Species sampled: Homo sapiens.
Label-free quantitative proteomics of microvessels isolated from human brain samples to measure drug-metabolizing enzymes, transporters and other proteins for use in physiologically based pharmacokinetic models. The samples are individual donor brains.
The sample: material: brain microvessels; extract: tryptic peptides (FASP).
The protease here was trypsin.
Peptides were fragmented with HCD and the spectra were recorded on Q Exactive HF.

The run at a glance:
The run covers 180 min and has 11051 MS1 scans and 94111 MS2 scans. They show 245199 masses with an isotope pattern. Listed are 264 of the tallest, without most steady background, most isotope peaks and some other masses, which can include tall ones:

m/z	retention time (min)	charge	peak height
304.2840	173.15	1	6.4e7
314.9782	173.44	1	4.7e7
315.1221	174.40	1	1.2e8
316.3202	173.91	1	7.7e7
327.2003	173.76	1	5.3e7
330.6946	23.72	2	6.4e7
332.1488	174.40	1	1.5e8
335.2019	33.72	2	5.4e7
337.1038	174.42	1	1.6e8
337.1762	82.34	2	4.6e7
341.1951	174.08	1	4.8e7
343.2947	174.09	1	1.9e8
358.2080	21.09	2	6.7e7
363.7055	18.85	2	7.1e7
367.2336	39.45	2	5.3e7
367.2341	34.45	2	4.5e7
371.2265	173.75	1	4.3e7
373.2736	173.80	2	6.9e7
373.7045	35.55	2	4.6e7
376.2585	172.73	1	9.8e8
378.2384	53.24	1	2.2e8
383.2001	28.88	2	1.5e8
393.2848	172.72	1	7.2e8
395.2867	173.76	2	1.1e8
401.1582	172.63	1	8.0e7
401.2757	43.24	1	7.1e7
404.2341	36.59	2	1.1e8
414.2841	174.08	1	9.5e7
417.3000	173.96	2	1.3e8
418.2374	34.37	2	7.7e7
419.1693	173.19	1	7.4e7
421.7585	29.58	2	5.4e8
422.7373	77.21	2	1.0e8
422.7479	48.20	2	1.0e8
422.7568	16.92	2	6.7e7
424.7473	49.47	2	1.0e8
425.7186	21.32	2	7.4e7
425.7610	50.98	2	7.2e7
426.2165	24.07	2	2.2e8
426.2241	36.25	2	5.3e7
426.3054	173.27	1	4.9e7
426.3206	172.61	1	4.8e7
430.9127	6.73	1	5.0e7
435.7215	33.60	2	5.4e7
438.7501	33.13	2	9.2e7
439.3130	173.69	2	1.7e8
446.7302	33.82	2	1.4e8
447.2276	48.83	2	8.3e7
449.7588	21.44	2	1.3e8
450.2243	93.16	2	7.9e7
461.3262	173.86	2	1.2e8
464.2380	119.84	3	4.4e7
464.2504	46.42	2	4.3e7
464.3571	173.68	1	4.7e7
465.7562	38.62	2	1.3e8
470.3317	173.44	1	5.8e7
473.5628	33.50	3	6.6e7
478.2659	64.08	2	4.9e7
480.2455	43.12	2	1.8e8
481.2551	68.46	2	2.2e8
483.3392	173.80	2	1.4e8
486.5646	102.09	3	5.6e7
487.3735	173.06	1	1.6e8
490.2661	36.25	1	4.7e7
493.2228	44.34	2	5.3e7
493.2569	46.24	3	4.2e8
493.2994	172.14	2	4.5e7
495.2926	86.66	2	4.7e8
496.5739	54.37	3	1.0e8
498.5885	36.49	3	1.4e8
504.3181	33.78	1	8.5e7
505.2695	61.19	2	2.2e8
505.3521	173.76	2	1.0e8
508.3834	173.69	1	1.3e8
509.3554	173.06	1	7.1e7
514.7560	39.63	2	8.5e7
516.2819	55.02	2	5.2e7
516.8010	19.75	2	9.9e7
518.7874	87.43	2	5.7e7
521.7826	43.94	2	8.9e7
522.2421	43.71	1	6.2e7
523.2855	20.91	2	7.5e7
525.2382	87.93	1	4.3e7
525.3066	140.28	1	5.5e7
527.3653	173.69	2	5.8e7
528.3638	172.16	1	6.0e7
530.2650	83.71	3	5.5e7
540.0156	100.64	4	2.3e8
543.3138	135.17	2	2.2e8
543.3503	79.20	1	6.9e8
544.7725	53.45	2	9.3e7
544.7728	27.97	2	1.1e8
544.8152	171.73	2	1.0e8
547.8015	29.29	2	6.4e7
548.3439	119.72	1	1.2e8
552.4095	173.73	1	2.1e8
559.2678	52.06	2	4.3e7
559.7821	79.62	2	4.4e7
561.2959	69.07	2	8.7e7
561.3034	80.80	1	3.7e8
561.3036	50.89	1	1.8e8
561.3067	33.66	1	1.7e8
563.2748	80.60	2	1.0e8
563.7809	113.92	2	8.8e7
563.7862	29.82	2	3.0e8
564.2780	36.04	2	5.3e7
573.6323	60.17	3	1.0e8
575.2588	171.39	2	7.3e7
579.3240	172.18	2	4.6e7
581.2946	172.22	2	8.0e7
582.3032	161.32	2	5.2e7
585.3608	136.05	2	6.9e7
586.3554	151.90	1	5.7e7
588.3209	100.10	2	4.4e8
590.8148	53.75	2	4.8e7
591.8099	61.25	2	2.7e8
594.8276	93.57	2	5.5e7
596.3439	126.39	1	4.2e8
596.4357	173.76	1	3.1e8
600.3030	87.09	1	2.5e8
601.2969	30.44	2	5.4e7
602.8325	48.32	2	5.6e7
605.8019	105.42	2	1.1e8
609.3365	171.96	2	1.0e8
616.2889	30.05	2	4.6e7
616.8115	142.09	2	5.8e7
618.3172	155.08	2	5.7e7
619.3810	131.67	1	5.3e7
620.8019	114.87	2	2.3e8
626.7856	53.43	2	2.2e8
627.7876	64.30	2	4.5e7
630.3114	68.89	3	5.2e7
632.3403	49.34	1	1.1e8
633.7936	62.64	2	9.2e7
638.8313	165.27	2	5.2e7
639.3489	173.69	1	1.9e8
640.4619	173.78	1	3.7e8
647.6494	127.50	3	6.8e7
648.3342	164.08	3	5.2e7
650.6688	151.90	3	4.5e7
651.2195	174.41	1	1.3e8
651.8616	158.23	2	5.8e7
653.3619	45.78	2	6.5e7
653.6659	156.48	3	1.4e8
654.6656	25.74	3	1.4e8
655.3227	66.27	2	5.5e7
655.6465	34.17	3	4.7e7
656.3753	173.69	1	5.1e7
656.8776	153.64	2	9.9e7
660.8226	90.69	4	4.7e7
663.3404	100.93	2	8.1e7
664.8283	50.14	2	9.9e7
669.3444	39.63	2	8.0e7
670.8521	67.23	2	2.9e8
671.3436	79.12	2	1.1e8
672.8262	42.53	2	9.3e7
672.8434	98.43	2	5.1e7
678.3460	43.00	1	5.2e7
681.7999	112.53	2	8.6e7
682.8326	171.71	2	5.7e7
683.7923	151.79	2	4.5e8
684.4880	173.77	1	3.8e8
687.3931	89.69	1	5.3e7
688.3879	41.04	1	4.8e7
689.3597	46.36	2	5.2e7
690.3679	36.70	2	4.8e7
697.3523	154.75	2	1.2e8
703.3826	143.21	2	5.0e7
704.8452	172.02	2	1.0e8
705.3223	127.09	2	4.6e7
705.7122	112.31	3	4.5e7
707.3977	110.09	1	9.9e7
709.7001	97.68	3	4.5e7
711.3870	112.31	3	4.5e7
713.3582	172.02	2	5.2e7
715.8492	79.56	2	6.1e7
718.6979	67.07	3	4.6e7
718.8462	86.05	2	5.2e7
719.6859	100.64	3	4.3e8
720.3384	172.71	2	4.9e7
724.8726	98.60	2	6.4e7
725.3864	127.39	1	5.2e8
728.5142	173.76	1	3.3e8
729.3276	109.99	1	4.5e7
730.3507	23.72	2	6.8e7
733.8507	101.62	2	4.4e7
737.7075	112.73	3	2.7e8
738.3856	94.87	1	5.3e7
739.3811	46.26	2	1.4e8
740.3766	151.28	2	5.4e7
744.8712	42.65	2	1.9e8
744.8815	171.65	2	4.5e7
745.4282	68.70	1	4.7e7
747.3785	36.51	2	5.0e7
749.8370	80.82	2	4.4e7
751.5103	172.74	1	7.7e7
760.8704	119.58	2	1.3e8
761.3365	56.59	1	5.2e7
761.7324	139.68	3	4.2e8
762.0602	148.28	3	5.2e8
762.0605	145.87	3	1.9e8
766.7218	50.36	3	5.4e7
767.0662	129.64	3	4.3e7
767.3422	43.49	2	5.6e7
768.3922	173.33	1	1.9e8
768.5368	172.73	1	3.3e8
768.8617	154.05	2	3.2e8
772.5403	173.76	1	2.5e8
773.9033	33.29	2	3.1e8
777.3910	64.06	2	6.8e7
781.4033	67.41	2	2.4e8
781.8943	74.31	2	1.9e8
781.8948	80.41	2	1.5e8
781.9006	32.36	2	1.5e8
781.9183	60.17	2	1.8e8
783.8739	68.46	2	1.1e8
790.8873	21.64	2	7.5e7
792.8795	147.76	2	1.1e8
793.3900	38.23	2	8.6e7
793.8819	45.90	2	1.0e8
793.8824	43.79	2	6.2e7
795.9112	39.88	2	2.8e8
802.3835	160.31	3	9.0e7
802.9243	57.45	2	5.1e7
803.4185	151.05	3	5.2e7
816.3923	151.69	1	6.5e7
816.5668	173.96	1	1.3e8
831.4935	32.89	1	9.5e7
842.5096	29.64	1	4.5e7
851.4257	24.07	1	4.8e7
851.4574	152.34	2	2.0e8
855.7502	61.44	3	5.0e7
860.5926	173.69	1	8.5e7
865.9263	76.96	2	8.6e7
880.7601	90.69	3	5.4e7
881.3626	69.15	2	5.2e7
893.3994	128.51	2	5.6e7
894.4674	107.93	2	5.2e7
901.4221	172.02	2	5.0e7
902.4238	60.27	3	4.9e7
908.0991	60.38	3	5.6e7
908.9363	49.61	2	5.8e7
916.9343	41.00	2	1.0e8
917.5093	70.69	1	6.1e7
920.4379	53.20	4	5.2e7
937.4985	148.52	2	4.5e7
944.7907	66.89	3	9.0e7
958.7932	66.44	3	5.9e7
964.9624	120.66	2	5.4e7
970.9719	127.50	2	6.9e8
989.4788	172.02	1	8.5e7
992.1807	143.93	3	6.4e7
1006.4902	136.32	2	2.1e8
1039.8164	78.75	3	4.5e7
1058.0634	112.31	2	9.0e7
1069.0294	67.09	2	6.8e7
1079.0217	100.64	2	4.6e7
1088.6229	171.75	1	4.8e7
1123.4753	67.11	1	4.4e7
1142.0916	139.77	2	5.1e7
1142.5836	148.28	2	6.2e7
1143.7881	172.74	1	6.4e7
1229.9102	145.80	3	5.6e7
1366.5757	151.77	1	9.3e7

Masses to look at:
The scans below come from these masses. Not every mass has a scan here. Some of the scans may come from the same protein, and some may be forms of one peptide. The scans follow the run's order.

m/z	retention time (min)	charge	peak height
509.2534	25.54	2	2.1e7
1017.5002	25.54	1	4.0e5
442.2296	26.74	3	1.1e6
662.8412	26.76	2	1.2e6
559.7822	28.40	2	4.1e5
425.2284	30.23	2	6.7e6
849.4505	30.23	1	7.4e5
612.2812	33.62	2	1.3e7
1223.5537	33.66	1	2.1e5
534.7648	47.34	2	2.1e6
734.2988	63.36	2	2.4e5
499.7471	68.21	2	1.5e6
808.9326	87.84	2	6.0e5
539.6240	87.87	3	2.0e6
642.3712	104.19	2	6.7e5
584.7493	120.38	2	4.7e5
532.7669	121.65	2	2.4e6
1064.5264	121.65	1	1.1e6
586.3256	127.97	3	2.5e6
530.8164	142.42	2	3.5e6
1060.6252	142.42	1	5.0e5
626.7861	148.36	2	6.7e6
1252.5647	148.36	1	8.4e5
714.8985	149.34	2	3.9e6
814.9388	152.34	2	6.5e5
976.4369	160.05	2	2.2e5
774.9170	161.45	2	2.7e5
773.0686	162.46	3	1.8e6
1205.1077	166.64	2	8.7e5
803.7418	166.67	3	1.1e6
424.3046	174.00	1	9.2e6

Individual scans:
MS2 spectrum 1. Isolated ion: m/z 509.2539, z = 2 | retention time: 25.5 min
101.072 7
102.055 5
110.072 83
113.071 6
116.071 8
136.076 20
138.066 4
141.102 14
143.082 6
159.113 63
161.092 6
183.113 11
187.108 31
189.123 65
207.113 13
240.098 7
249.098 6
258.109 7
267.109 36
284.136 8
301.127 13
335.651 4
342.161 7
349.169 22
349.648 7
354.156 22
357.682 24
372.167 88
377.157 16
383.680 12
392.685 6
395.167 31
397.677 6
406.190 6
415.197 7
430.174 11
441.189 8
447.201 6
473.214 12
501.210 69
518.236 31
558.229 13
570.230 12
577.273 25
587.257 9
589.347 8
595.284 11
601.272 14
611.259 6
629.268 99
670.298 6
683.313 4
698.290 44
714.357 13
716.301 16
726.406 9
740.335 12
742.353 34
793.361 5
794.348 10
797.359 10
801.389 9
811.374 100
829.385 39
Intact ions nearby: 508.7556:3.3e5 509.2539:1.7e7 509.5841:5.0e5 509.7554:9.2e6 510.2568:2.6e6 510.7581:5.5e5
Top candidate: AYHEQLSVA (98%)
Assigned peaks: 811.374: b7-H2O | 629.268: b5 | 372.167: b3 | 110.072: immonium H | 501.210: b4 | 189.123: y2 | 159.113: int SV-CO | 829.385: b7 | 267.109: int HE | 742.353: b6 | 395.167: int HEQ | 187.108: int SV | 354.156: b3-H2O | 136.076: immonium Y | 377.157: int HEQ-H2O | 601.272: a5 | 558.229: int YHEQ | 714.357: a6 | 301.127: int YH | 207.113: a2 | 473.214: a4 | 430.174: int YHE | 801.389: a7 | 101.072: immonium Q | 415.197: b7++ | 258.109: int EQ | 240.098: int EQ-H2O | 249.098: int HE-H2O | 611.259: b5-H2O | 406.190: b7-H2O++ | 102.055: immonium E

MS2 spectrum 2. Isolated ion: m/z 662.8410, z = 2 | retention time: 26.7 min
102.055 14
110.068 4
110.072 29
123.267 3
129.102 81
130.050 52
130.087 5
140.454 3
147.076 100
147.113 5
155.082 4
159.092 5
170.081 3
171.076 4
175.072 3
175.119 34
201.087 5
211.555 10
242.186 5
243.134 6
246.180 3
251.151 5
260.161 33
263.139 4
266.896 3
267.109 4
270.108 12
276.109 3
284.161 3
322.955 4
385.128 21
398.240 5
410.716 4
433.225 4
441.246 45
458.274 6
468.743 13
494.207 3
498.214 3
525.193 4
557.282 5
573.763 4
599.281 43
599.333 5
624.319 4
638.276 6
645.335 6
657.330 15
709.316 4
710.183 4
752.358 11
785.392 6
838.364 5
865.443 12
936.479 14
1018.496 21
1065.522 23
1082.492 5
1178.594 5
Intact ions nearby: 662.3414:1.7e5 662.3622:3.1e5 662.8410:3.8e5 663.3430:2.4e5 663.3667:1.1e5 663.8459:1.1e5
Top candidate: KVHEEEIAELQ (99%)
Assigned peaks: 147.076: y1 | 130.050: y1-NH3 | 260.161: y2 | 110.072: immonium H | 1065.522: b9 | 936.479: b8 | 102.055: immonium E | 468.743: b8++ | 865.443: b7 | 752.358: b6 | 243.134: y2-NH3 | 525.193: int HEEE | 433.225: b7++

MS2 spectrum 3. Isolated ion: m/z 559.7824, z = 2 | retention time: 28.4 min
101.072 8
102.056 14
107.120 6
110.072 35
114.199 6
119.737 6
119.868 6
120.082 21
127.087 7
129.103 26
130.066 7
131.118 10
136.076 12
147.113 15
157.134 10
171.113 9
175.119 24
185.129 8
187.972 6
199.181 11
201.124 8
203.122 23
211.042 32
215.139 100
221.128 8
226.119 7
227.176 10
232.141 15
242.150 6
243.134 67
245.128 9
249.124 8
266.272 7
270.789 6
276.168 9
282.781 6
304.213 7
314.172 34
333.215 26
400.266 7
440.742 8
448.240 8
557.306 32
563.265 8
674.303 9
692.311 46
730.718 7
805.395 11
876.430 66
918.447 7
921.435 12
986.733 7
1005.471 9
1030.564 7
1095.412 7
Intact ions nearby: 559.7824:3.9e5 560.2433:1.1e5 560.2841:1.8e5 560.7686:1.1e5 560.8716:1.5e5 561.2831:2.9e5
Top candidate: LEAIEDDSVK (99%)
Assigned peaks: 215.139: a2 | 243.134: b2 | 876.430: y8 | 692.311: y6 | 314.172: b3 | 129.103: y1-H2O | 333.215: y3 | 147.113: y1 | 102.056: immonium E | 805.395: y7 | 157.134: int AI-CO | 1005.471: y9 | 674.303: y6-H2O | 185.129: int AI | 563.265: y5 | 448.240: y4

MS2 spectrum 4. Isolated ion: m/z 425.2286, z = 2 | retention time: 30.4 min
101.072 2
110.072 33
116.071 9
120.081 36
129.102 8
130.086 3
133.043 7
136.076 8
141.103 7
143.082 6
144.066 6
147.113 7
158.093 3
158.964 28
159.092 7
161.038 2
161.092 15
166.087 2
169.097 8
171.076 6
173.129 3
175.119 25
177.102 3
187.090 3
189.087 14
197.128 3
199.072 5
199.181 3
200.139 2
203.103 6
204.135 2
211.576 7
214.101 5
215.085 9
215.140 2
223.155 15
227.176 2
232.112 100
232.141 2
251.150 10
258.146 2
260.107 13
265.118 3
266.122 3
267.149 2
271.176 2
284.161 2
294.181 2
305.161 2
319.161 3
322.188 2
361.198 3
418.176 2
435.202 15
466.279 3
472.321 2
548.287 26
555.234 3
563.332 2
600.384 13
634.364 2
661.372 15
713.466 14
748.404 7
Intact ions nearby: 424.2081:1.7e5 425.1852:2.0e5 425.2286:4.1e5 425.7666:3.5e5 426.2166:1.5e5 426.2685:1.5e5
Top candidate: TSLLMER (99%)
Assigned peaks: 548.287: y4 | 175.119: y1 | 435.202: y3 | 661.372: y5 | 161.092: a2 | 189.087: b2 | 748.404: y6 | 171.076: b2-H2O | 158.093: y1-NH3 | 418.176: y3-NH3 | 284.161: b3-H2O

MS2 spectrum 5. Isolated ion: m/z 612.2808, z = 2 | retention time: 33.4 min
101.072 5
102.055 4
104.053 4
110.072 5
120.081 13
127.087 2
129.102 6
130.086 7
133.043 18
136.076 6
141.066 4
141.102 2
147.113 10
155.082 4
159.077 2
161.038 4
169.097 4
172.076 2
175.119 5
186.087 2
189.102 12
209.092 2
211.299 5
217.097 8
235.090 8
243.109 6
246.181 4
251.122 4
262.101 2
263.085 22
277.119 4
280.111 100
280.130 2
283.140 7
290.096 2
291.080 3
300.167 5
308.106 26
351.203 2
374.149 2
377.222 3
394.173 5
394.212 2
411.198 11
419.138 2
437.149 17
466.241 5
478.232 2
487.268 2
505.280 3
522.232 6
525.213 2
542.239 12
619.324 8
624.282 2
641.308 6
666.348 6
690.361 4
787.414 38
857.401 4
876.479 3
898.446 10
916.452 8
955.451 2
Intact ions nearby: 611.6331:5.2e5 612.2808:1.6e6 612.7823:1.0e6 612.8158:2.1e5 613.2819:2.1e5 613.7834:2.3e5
Top candidate: C[Carbamidomethyl]FEPANQMVK (99%)
Assigned peaks: 280.111: a2 | 787.414: y7 | 308.106: b2 | 133.043: a1 | 437.149: b3 | 120.081: immonium F | 542.239: int PANQM | 411.198: int PANQ | 898.446: y8-H2O | 147.113: y1 | 619.324: y5 | 916.452: y8 | 283.140: int PAN | 130.086: y1-NH3 | 129.102: y1-H2O | 243.109: int NQ | 641.308: int PANQMV | 101.072: immonium Q | 246.181: y2 | 104.053: immonium M | 169.097: int PA | 690.361: y6 | 277.119: int FE | 102.055: immonium E | 377.222: y3 | 505.280: y4 | 141.102: int PA-CO | 186.087: int AN | 487.268: y4-H2O | 374.149: int NQM | 419.138: b3-H2O | 290.096: b2-H2O | 394.212: y7++

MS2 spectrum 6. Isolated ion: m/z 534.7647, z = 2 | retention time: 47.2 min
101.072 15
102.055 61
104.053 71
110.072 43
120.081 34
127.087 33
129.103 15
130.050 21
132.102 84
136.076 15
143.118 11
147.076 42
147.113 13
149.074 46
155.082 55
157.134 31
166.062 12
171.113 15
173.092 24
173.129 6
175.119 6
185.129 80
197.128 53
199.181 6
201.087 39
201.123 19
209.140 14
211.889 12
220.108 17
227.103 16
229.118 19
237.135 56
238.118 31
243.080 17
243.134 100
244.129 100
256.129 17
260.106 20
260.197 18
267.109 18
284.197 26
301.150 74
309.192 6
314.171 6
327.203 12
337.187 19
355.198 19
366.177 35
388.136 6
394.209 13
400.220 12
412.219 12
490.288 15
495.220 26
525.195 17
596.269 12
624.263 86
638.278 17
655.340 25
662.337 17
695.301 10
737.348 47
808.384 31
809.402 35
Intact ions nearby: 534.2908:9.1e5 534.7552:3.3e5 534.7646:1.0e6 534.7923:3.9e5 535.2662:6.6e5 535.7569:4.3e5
Top candidate: VHEEEIAEL (99%)
Assigned peaks: 243.134: y2-H2O | 624.263: b5 | 132.102: y1 | 102.055: immonium E | 237.135: b2 | 737.348: b6 | 110.072: immonium H | 366.177: b3 | 808.384: b7 | 495.220: b4 | 525.195: int HEEE | 209.140: a2 | 596.269: a5 | 314.171: y3-H2O | 388.136: int EEE

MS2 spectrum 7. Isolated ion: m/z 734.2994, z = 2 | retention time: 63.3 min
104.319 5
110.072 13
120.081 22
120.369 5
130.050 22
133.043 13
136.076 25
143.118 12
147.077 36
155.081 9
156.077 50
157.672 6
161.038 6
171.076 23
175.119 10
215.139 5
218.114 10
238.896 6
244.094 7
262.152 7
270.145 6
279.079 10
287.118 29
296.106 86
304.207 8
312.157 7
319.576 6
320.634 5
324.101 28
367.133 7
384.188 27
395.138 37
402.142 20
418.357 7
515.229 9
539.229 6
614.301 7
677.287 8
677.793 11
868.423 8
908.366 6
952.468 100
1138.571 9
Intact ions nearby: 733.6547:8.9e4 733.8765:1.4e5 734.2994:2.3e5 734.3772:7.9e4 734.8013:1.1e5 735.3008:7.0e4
Top candidate: C[Carbamidomethyl]YASDQEVLDMH (99%)
Assigned peaks: 296.106: a2 | 156.077: y1 | 395.138: b3 | 287.118: y2 | 324.101: b2 | 136.076: immonium Y | 402.142: y3 | 133.043: a1 | 110.072: immonium H | 515.229: y4 | 614.301: y5 | 244.094: int DQ

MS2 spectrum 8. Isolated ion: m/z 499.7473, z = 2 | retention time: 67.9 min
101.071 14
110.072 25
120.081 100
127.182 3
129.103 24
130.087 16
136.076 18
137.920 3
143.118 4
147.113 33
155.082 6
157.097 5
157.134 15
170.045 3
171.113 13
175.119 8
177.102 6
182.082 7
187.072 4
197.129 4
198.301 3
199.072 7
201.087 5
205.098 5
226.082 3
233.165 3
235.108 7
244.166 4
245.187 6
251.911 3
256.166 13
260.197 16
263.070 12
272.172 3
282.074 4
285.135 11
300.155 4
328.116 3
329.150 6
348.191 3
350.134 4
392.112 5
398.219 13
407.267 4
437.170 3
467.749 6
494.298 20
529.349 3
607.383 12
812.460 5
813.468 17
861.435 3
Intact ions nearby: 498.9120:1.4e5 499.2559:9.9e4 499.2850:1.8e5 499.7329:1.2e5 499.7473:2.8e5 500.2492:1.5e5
Top candidate: M[Oxidation]DEISFLK (99%)
Assigned peaks: 120.081: immonium F | 147.113: y1 | 129.103: y1-H2O | 494.298: y4 | 130.087: y1-NH3 | 260.197: y2 | 263.070: b2 | 607.383: y5 | 199.072: b2-CH4SO | 235.108: int SF | 467.749: precursor-CH4SO++ | 392.112: b3 | 407.267: y3 | 348.191: int ISF | 328.116: b3-CH4SO

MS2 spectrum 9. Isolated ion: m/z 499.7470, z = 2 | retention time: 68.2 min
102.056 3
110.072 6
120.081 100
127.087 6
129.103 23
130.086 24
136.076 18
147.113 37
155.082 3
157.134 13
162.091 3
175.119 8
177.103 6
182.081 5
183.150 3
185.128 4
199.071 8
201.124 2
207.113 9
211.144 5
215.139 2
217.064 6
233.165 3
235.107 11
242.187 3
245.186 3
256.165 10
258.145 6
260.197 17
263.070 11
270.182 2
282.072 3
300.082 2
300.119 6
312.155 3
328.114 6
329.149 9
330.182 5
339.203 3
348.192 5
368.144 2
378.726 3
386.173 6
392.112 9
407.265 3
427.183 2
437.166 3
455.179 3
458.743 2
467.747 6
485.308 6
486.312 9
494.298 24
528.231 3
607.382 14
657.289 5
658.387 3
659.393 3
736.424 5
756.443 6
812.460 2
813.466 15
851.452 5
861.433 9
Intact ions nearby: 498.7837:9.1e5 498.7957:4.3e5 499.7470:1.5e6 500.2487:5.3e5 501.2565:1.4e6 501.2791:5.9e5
The same precursor as scan 8 and at about the same time. Shared peaks include scan 8's b2, b3, y1, y2, y3, y4 and y5.
Top candidate: M[Oxidation]DEISFLK (99%)
Assigned peaks: 120.081: immonium F | 147.113: y1 | 494.298: y4 | 130.086: y1-NH3 | 129.103: y1-H2O | 260.197: y2 | 607.382: y5 | 235.107: int SF | 263.070: b2 | 392.112: b3 | 207.113: int SF-CO | 199.071: b2-CH4SO | 328.114: b3-CH4SO | 467.747: precursor-CH4SO++ | 851.452: y7 | 348.192: int ISF | 330.182: int ISF-H2O | 736.424: y6 | 102.056: immonium E | 242.187: y2-H2O | 407.265: y3 | 528.231: b5-CH4SO | 201.124: int IS

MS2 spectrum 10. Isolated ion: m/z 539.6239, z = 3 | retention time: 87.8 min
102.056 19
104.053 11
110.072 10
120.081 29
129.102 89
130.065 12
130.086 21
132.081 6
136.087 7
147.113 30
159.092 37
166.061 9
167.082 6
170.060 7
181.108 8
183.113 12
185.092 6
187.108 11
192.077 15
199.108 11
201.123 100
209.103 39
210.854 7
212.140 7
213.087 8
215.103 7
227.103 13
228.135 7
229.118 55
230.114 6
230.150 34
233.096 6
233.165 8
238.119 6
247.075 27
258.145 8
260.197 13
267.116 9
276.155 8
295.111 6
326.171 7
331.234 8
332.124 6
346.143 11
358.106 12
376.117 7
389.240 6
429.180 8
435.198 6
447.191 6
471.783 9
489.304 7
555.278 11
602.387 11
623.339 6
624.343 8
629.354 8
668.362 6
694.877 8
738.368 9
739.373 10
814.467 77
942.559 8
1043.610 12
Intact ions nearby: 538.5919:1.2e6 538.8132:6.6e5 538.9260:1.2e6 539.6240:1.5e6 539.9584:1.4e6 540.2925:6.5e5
Top candidate: VEMDVTKPDLSAALK (99%)
Assigned peaks: 201.123: a2 | 129.102: y1-H2O | 814.467: y8 | 229.118: b2 | 147.113: y1 | 130.086: y1-NH3 | 102.056: immonium E | 260.197: y2 | 1043.610: y10 | 358.106: int EMD-H2O | 346.143: int MDV | 104.053: immonium M | 602.387: y6 | 555.278: int PDLSAA | 471.783: y9++ | 629.354: y12++ | 942.559: y9 | 694.877: y13++ | 331.234: y3 | 489.304: y5 | 326.171: int PDL | 376.117: int EMD | 447.191: int MDVT | 230.114: int SAA

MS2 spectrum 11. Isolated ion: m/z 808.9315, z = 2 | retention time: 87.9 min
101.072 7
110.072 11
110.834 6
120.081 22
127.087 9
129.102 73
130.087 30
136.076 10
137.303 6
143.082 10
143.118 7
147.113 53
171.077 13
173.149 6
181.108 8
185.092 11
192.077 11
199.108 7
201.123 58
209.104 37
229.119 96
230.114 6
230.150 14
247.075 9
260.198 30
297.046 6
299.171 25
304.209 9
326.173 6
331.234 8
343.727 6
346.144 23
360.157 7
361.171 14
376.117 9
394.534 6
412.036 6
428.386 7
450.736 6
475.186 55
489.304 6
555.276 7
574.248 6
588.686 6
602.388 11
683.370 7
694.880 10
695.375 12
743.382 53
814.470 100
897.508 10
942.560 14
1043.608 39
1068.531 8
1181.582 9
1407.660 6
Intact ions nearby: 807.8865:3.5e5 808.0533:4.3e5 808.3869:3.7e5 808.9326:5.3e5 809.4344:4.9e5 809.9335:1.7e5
Same neutral mass as scan 10, in a different charge state and at about the same time. Shared peaks include scan 10's y2, y3, y5, y6, y8, y9, y10 and y13++.
Top candidate: VEMDVTKPDLSAALK (99%)
Assigned peaks: 814.470: y8 | 229.119: b2 | 129.102: y1-H2O | 201.123: a2 | 475.186: b4 | 147.113: y1 | 1043.608: y10 | 130.087: y1-NH3 | 260.198: y2 | 346.144: int MDV | 942.560: y9 | 230.150: int TK | 695.375: y13++ isotope | 602.388: y6 | 143.082: int AA | 694.880: y13++ | 376.117: int EMD | 247.075: int MD | 331.234: y3 | 360.157: b3 | 555.276: int PDLSAA | 326.173: int PDL | 489.304: y5 | 574.248: b5 | 230.114: int SAA

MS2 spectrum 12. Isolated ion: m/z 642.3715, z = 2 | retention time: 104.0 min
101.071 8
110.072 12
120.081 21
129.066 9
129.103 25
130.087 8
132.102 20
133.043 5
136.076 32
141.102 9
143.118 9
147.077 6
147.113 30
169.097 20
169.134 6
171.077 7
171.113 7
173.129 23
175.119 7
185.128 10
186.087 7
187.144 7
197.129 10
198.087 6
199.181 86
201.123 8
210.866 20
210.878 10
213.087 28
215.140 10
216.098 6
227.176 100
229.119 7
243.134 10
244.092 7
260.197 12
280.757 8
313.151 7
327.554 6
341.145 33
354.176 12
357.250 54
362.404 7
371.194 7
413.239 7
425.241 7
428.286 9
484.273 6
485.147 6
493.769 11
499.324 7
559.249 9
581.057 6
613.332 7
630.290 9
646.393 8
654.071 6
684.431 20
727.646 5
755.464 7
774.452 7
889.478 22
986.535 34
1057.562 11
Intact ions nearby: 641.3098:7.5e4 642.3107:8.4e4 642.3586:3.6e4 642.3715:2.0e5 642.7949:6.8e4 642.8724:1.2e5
Top candidate: LLAPDQFAAPLK (99%)
Assigned peaks: 227.176: b2 | 199.181: a2 | 357.250: y3 | 986.535: y9 | 341.145: int PDQ | 147.113: y1 | 213.087: int PD | 129.103: y1-H2O | 889.478: y8 | 120.081: immonium F | 169.097: int AP | 260.197: y2 | 493.769: y9++ | 1057.562: y10 | 185.128: int LA | 141.102: int AP-CO | 428.286: y4 | 630.290: int PDQFAA | 559.249: int PDQFA | 101.071: immonium Q | 646.393: y6 | 130.087: y1-NH3 | 499.324: y5 | 244.092: int DQ | 774.452: y7 | 216.098: int DQ-CO

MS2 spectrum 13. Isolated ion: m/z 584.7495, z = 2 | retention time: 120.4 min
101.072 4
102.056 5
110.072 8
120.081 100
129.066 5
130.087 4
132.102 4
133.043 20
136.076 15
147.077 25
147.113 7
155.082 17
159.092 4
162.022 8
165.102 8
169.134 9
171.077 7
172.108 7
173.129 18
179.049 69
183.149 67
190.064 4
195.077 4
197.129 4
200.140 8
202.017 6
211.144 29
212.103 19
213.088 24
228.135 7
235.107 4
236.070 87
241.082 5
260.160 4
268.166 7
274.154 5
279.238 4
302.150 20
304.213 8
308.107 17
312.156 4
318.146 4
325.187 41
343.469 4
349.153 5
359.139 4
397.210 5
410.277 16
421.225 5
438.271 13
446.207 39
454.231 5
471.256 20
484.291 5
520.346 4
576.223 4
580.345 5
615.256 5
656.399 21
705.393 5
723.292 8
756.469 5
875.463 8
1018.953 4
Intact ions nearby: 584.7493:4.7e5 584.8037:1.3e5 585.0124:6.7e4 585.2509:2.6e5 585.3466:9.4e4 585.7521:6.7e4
Top candidate: FC[Carbamidomethyl]NPGFPIGC[Carbamidomethyl] (99%)
Assigned peaks: 120.081: immonium F | 236.070: y2 | 179.049: y1 | 446.207: y4 | 302.150: int PGF | 133.043: immonium C(cam) | 308.107: b2 | 723.292: b6 | 268.166: int PIG | 349.153: y3 | 576.223: b5

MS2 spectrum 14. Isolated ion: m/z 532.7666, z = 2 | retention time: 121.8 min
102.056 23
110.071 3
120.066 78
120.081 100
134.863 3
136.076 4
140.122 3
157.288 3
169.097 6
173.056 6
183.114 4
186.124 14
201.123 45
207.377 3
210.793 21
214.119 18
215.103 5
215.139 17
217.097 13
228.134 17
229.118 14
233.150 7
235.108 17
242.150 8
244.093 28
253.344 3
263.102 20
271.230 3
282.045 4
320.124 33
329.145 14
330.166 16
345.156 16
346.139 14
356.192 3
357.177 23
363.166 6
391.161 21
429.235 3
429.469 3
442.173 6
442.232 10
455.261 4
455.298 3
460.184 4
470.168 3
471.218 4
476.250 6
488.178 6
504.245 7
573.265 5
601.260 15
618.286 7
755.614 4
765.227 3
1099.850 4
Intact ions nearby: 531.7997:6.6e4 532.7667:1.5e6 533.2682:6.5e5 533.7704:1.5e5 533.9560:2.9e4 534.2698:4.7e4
Top candidate: FDGALNVDLT (99%)
Assigned peaks: 120.081: immonium F | 120.066: y1 | 201.123: int DL-CO | 320.124: b3 | 244.093: int DGA | 102.056: y1-H2O | 357.177: int DGAL | 391.161: b4 | 263.102: b2 | 214.119: int NV | 235.108: a2 | 215.139: y2-H2O | 228.134: int LN | 330.166: y3-H2O | 601.260: b6-NH3 | 186.124: int NV-CO | 229.118: int DL | 329.145: int NVD | 442.232: int LNVD | 242.150: int GAL | 618.286: b6 | 504.245: b5 | 233.150: y2 | 173.056: int DG | 476.250: a5 | 363.166: a4 | 215.103: int VD | 429.235: y4-H2O | 356.192: int GALN

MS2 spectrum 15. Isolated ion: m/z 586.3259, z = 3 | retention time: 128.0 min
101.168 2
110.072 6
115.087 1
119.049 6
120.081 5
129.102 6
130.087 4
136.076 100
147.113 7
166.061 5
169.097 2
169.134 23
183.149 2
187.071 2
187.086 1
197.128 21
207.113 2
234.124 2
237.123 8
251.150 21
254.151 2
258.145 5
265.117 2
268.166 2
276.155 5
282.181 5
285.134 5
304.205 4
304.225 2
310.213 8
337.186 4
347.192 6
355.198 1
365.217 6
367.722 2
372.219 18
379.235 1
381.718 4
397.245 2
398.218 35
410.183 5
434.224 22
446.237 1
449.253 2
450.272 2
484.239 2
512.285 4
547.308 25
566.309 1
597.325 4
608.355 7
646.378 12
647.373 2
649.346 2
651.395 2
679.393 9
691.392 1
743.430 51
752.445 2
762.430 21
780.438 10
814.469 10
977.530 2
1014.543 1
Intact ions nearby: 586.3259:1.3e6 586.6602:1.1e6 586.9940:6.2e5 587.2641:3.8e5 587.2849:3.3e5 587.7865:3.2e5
Top candidate: IHFPLATYAPVISAEK (99%)
Assigned peaks: 136.076: immonium Y | 743.430: y7 | 398.218: b3 | 547.308: y5 | 169.134: int PV-CO | 434.224: y4 | 197.128: int PV | 251.150: b2 | 762.430: b7-H2O | 372.219: y7++ | 646.378: y6 | 814.469: y8 | 780.438: b7 | 679.393: b6 | 237.123: int TY-CO | 310.213: int PVI | 147.113: y1 | 608.355: b5 | 347.192: y3 | 110.072: immonium H | 129.102: y1-H2O | 258.145: y2-H2O | 285.134: int HF | 282.181: int PLA | 276.155: y2 | 120.081: immonium F | 381.718: b7-H2O++ | 597.325: int PVISAE | 130.087: y1-NH3 | 977.530: y9 | 268.166: int APV | 752.445: a7 | 397.245: int PVIS | 265.117: int TY | 169.097: int AP | 651.395: a6 | 566.309: y11-H2O++ | 1014.543: b9

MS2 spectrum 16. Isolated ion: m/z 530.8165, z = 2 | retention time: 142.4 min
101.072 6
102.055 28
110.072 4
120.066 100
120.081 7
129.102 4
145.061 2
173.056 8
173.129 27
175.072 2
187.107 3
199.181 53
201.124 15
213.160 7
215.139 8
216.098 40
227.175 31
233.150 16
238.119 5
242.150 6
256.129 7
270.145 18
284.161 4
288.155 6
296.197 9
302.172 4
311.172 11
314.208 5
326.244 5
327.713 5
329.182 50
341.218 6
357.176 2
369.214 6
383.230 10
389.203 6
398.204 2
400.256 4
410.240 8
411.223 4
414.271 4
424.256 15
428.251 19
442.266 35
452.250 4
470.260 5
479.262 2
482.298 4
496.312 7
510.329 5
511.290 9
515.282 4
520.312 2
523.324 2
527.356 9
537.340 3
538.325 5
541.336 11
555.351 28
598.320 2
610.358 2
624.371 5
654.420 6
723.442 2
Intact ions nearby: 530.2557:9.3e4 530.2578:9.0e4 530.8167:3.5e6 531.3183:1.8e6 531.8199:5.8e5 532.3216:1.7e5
Top candidate: LISQIVSSIT (99%)
Assigned peaks: 120.066: y1 | 199.181: a2 | 329.182: int ISQ | 216.098: int SQ | 442.266: b4 | 227.175: b2 | 555.351: b5 | 102.055: y1-H2O | 173.129: int IS-CO | 428.251: int SQIV | 270.145: int SSI-H2O | 233.150: y2 | 424.256: b4-H2O | 201.124: int IS | 311.172: int ISQ-H2O | 527.356: a5 | 296.197: b3-H2O | 215.139: y2-H2O | 213.160: int IV | 288.155: int SSI | 242.150: int QI | 389.203: y4-H2O | 341.218: int QIV | 101.072: immonium Q | 654.420: b6 | 538.325: b5-NH3 | 314.208: b3 | 302.172: y3-H2O | 414.271: a4 | 187.107: int VS | 537.340: b5-H2O | 723.442: b7-H2O | 175.072: int SS

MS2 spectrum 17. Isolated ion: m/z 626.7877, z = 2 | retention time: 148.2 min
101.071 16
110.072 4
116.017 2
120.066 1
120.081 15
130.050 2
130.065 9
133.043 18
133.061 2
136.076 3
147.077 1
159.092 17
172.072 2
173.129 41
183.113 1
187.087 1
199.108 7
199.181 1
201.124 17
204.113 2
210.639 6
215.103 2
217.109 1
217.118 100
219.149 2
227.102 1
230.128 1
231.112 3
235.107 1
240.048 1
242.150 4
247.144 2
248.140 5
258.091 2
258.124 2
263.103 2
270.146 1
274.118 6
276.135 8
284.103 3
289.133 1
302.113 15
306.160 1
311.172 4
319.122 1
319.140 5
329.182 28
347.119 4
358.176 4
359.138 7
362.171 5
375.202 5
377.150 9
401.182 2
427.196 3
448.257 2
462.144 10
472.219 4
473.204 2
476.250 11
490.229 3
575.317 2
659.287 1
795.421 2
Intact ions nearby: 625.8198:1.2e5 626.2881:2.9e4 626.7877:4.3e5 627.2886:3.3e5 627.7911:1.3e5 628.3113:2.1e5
Top candidate: SIQFVDWC[Carbamidomethyl]PT (99%)
Assigned peaks: 217.118: y2 | 173.129: a2 | 329.182: b3 | 133.043: immonium C(cam) | 159.092: immonium W | 201.124: b2 | 101.071: immonium Q | 302.113: int DW | 120.081: immonium F | 476.250: b4 | 462.144: int DWC[Carbamidomethyl] | 377.150: y3 | 276.135: int QF | 359.138: y3-H2O | 199.108: y2-H2O | 274.118: int DW-CO | 362.171: int FVD | 248.140: int QF-CO | 375.202: int QFV | 242.150: int IQ | 347.119: int WC[Carbamidomethyl] | 311.172: b3-H2O | 490.229: int QFVD | 247.144: int FV | 258.091: int C[Carbamidomethyl]P | 401.182: int VDW | 219.149: int FV-CO | 575.317: b5 | 215.103: int VD | 448.257: a4 | 183.113: b2-H2O | 120.066: y1 | 319.122: int WC[Carbamidomethyl]-CO

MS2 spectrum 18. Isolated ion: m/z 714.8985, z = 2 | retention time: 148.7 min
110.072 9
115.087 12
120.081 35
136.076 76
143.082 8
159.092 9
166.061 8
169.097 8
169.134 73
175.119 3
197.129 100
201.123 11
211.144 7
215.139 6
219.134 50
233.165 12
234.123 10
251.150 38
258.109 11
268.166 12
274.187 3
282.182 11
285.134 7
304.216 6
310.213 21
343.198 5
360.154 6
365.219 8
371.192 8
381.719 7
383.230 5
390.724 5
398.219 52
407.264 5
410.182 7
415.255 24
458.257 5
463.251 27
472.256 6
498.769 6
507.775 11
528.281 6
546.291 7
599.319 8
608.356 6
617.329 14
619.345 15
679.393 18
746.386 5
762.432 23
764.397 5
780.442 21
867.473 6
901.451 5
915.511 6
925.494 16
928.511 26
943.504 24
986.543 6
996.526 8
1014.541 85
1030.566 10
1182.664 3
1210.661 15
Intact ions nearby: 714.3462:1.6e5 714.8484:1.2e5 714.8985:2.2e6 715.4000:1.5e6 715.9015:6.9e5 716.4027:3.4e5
Compared with scan 15, this peptide measures about 328.17 Da lighter. The peaks in common include scan 15's b2, b3, b5, b6, b7 and b9. Shifted by that mass: that scan's y5 to 219.134 (y2 here), y7 to 415.255 (y4 here).
Top candidate: IHFPLATYAPVIS (99%)
Assigned peaks: 197.129: int PV | 1014.541: b9 | 136.076: immonium Y | 169.134: int PV-CO | 398.219: b3 | 219.134: y2 | 251.150: b2 | 120.081: immonium F | 463.251: b8-H2O++ | 943.504: b8 | 415.255: y4 | 762.432: b7-H2O | 310.213: int PVI | 780.442: b7 | 679.393: b6 | 925.494: b8-H2O | 1210.661: b11 | 617.329: int PLATYA | 268.166: int APV | 282.182: int PLA | 201.123: y2-H2O | 507.775: b9++ | 110.072: immonium H | 996.526: b9-H2O | 169.097: int AP | 381.719: b7-H2O++ | 285.134: int HF | 546.291: int PLATY | 211.144: int PL | 986.543: a9 | 915.511: a8 | 498.769: b9-H2O++ | 472.256: b8++ | 608.356: b5 | 390.724: b7++ | 383.230: int PLAT | 1182.664: a11

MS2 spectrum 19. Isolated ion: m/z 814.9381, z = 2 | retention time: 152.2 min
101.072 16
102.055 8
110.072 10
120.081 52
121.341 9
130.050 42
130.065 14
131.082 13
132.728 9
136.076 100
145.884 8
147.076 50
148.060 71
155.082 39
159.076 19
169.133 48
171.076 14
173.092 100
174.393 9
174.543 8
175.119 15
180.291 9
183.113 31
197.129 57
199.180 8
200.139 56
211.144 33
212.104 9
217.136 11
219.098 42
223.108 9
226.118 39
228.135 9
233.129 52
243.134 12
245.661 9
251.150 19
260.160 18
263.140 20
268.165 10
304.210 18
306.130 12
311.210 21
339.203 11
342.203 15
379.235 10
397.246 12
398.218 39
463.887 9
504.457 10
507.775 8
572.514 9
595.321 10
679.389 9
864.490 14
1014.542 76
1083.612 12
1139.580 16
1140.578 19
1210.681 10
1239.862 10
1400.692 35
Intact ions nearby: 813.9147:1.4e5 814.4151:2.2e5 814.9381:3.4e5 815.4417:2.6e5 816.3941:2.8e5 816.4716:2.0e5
Relative to scan 15, the neutral mass is about 128.09 Da lighter. Shared peaks include that scan's b2, b3, b6 and b9. Moved by the same mass: scan 15's y2 to 148.060 (y1 here), y3 to 219.098 (y2 here), y4 to 306.130 (y3 here).
Top candidate: IHFPLATYAPVISAE (99%)
Assigned peaks: 136.076: immonium Y | 1014.542: b9 | 148.060: y1 | 120.081: immonium F | 130.050: y1-H2O | 219.098: y2 | 398.218: b3 | 251.150: b2 | 397.246: int PVIS | 306.130: y3 | 110.072: immonium H | 268.165: int APV | 679.389: b6 | 507.775: b9++ | 102.055: immonium E

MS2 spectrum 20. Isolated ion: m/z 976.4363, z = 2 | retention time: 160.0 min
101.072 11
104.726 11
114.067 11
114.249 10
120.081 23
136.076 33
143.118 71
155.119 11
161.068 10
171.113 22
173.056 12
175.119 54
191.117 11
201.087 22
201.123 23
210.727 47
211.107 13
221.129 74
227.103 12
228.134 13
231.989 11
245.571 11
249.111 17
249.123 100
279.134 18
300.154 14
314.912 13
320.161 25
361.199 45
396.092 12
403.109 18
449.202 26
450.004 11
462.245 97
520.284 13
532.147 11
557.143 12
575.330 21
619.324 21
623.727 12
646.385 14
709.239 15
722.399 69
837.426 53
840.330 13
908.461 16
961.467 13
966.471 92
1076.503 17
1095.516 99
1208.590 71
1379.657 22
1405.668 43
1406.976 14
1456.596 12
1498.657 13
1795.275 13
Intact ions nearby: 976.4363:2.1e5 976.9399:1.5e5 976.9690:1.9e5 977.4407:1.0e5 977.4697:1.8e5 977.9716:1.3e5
Top candidate: GLGDDDGNLEEDFITWR (99%)
Assigned peaks: 1095.516: y8 | 462.245: y3 | 966.471: y7 | 1208.590: y9 | 143.118: a2 | 722.399: y5 | 175.119: y1 | 837.426: y6 | 361.199: y2 | 120.081: immonium F | 1379.657: y11 | 171.113: b2 | 575.330: y4 | 403.109: int GDDD | 228.134: b3 | 840.330: b9-NH3 | 173.056: int GD

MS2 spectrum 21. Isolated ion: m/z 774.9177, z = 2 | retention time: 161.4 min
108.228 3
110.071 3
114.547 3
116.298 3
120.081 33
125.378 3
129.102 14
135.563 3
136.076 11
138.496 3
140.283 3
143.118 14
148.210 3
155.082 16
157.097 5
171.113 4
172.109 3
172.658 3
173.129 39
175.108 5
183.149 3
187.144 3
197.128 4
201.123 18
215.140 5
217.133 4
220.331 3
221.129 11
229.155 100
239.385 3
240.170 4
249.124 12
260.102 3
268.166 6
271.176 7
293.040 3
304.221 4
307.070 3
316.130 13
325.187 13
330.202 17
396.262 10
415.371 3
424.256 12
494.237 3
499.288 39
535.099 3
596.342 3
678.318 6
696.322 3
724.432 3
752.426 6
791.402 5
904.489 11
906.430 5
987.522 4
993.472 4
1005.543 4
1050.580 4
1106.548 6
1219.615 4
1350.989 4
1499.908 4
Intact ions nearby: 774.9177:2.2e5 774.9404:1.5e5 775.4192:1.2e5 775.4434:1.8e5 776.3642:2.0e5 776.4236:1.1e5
Top candidate: SLDPSNLEHLITPL (60%)
Assigned peaks: 229.155: y2 | 173.129: a2 | 201.123: b2 | 330.202: y3 | 1106.548: b10 | 678.318: int PSNLEH | 993.472: b9 | 110.071: immonium H | 494.237: int NLEH

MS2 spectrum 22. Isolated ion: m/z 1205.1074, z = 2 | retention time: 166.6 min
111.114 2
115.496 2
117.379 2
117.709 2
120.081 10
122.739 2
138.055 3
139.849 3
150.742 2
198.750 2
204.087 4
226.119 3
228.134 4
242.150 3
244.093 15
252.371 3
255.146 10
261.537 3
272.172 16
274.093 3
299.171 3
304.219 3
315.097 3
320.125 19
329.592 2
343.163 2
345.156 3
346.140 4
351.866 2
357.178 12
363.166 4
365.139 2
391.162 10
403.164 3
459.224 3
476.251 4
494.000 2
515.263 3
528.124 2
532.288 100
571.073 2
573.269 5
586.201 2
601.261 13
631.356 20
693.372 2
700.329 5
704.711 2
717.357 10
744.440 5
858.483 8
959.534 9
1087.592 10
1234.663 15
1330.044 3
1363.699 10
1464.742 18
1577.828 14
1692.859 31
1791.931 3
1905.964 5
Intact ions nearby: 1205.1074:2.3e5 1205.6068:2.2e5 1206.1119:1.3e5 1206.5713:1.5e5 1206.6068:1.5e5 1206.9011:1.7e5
Against scan 14, this peptide measures about 1344.68 Da heavier. The peaks in common include that scan's b3 and b4. Moved by the same mass: that scan's y1 to 1464.742 (y12 here), y2 to 1577.828 (y13 here).
Top candidate: FDGALNVDLTEFQTNLVPYPR (99%)
Assigned peaks: 532.288: y4 | 1692.859: y14 | 631.356: y5 | 320.125: b3 | 1464.742: y12 | 272.172: y2 | 1234.663: y10 | 244.093: int DGA | 1577.828: y13 | 601.261: b6-NH3 | 357.178: int DGAL | 255.146: y2-NH3 | 1363.699: y11 | 120.081: immonium F | 1087.592: y9 | 717.357: b7 | 391.162: b4 | 959.534: y8 | 858.483: y7 | 744.440: y6 | 1905.964: y16 | 700.329: b7-NH3 | 363.166: a4 | 228.134: int LN | 1791.931: y15 | 515.263: y4-NH3 | 299.171: int ALN | 242.150: int GAL

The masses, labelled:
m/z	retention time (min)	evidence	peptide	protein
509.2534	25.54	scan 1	AYHEQLSVA	TUBA1B (or a close relative)
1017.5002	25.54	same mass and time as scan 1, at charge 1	AYHEQLSVA	TUBA1B (or a close relative)
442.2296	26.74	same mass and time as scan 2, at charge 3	KVHEEEIAELQ	NEFL
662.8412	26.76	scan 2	KVHEEEIAELQ	NEFL
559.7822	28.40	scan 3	LEAIEDDSVK	USP14
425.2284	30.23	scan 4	TSLLMER	TUBA1B (or a close relative)
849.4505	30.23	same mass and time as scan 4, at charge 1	TSLLMER	TUBA1B (or a close relative)
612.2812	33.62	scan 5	C[Carbamidomethyl]FEPANQMVK	TUBA1B (or a close relative)
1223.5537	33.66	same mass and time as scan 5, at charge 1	C[Carbamidomethyl]FEPANQMVK	TUBA1B (or a close relative)
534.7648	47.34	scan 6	VHEEEIAEL	NEFL
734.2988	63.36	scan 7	C[Carbamidomethyl]YASDQEVLDMH	PML
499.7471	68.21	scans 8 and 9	M[Oxidation]DEISFLK	NEFL
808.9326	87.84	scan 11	VEMDVTKPDLSAALK	NEFL
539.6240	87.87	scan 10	VEMDVTKPDLSAALK	NEFL
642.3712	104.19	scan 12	LLAPDQFAAPLK	PDS5B
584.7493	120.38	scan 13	FC[Carbamidomethyl]NPGFPIGC[Carbamidomethyl]	TM9SF2
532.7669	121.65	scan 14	FDGALNVDLT	TUBA1B (or a close relative)
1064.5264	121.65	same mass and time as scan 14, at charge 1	FDGALNVDLT	TUBA1B (or a close relative)
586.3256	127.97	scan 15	IHFPLATYAPVISAEK	TUBA1B (or a close relative)
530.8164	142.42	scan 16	LISQIVSSIT	TUBA1B (or a close relative)
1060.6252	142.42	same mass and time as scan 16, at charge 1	LISQIVSSIT	TUBA1B (or a close relative)
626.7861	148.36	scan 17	SIQFVDWC[Carbamidomethyl]PT	TUBA1B (or a close relative)
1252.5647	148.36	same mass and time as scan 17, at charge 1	SIQFVDWC[Carbamidomethyl]PT	TUBA1B (or a close relative)
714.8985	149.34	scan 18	IHFPLATYAPVIS	TUBA1B (or a close relative)
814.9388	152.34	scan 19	IHFPLATYAPVISAE	TUBA1B (or a close relative)
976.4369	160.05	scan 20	GLGDDDGNLEEDFITWR	POR
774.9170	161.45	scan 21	SLDPSNLEHLITPL (uncertain)	PDS5B, if the peptide is right
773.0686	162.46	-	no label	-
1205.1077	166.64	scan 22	FDGALNVDLTEFQTNLVPYPR	TUBA1B (or a close relative)
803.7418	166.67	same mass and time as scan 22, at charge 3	FDGALNVDLTEFQTNLVPYPR	TUBA1B (or a close relative)
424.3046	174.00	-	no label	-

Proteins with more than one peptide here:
- Scans 1, 4, 5, 14, 15, 16, 17, 18, 19 and 22: 10 peptides of Tubulin alpha-1B chain (TUBA1B, P68363). These scans cover residues 150-156, 230-239, 244-289, 295-304 and 340-349 of its 451 residues. Each could also come from a close relative.
- Scans 2, 6, 8, 9, 10 and 11: 4 peptides of Neurofilament light polypeptide (NEFL, P07196). These scans cover residues 217-235 and 245-259 of its 543 residues.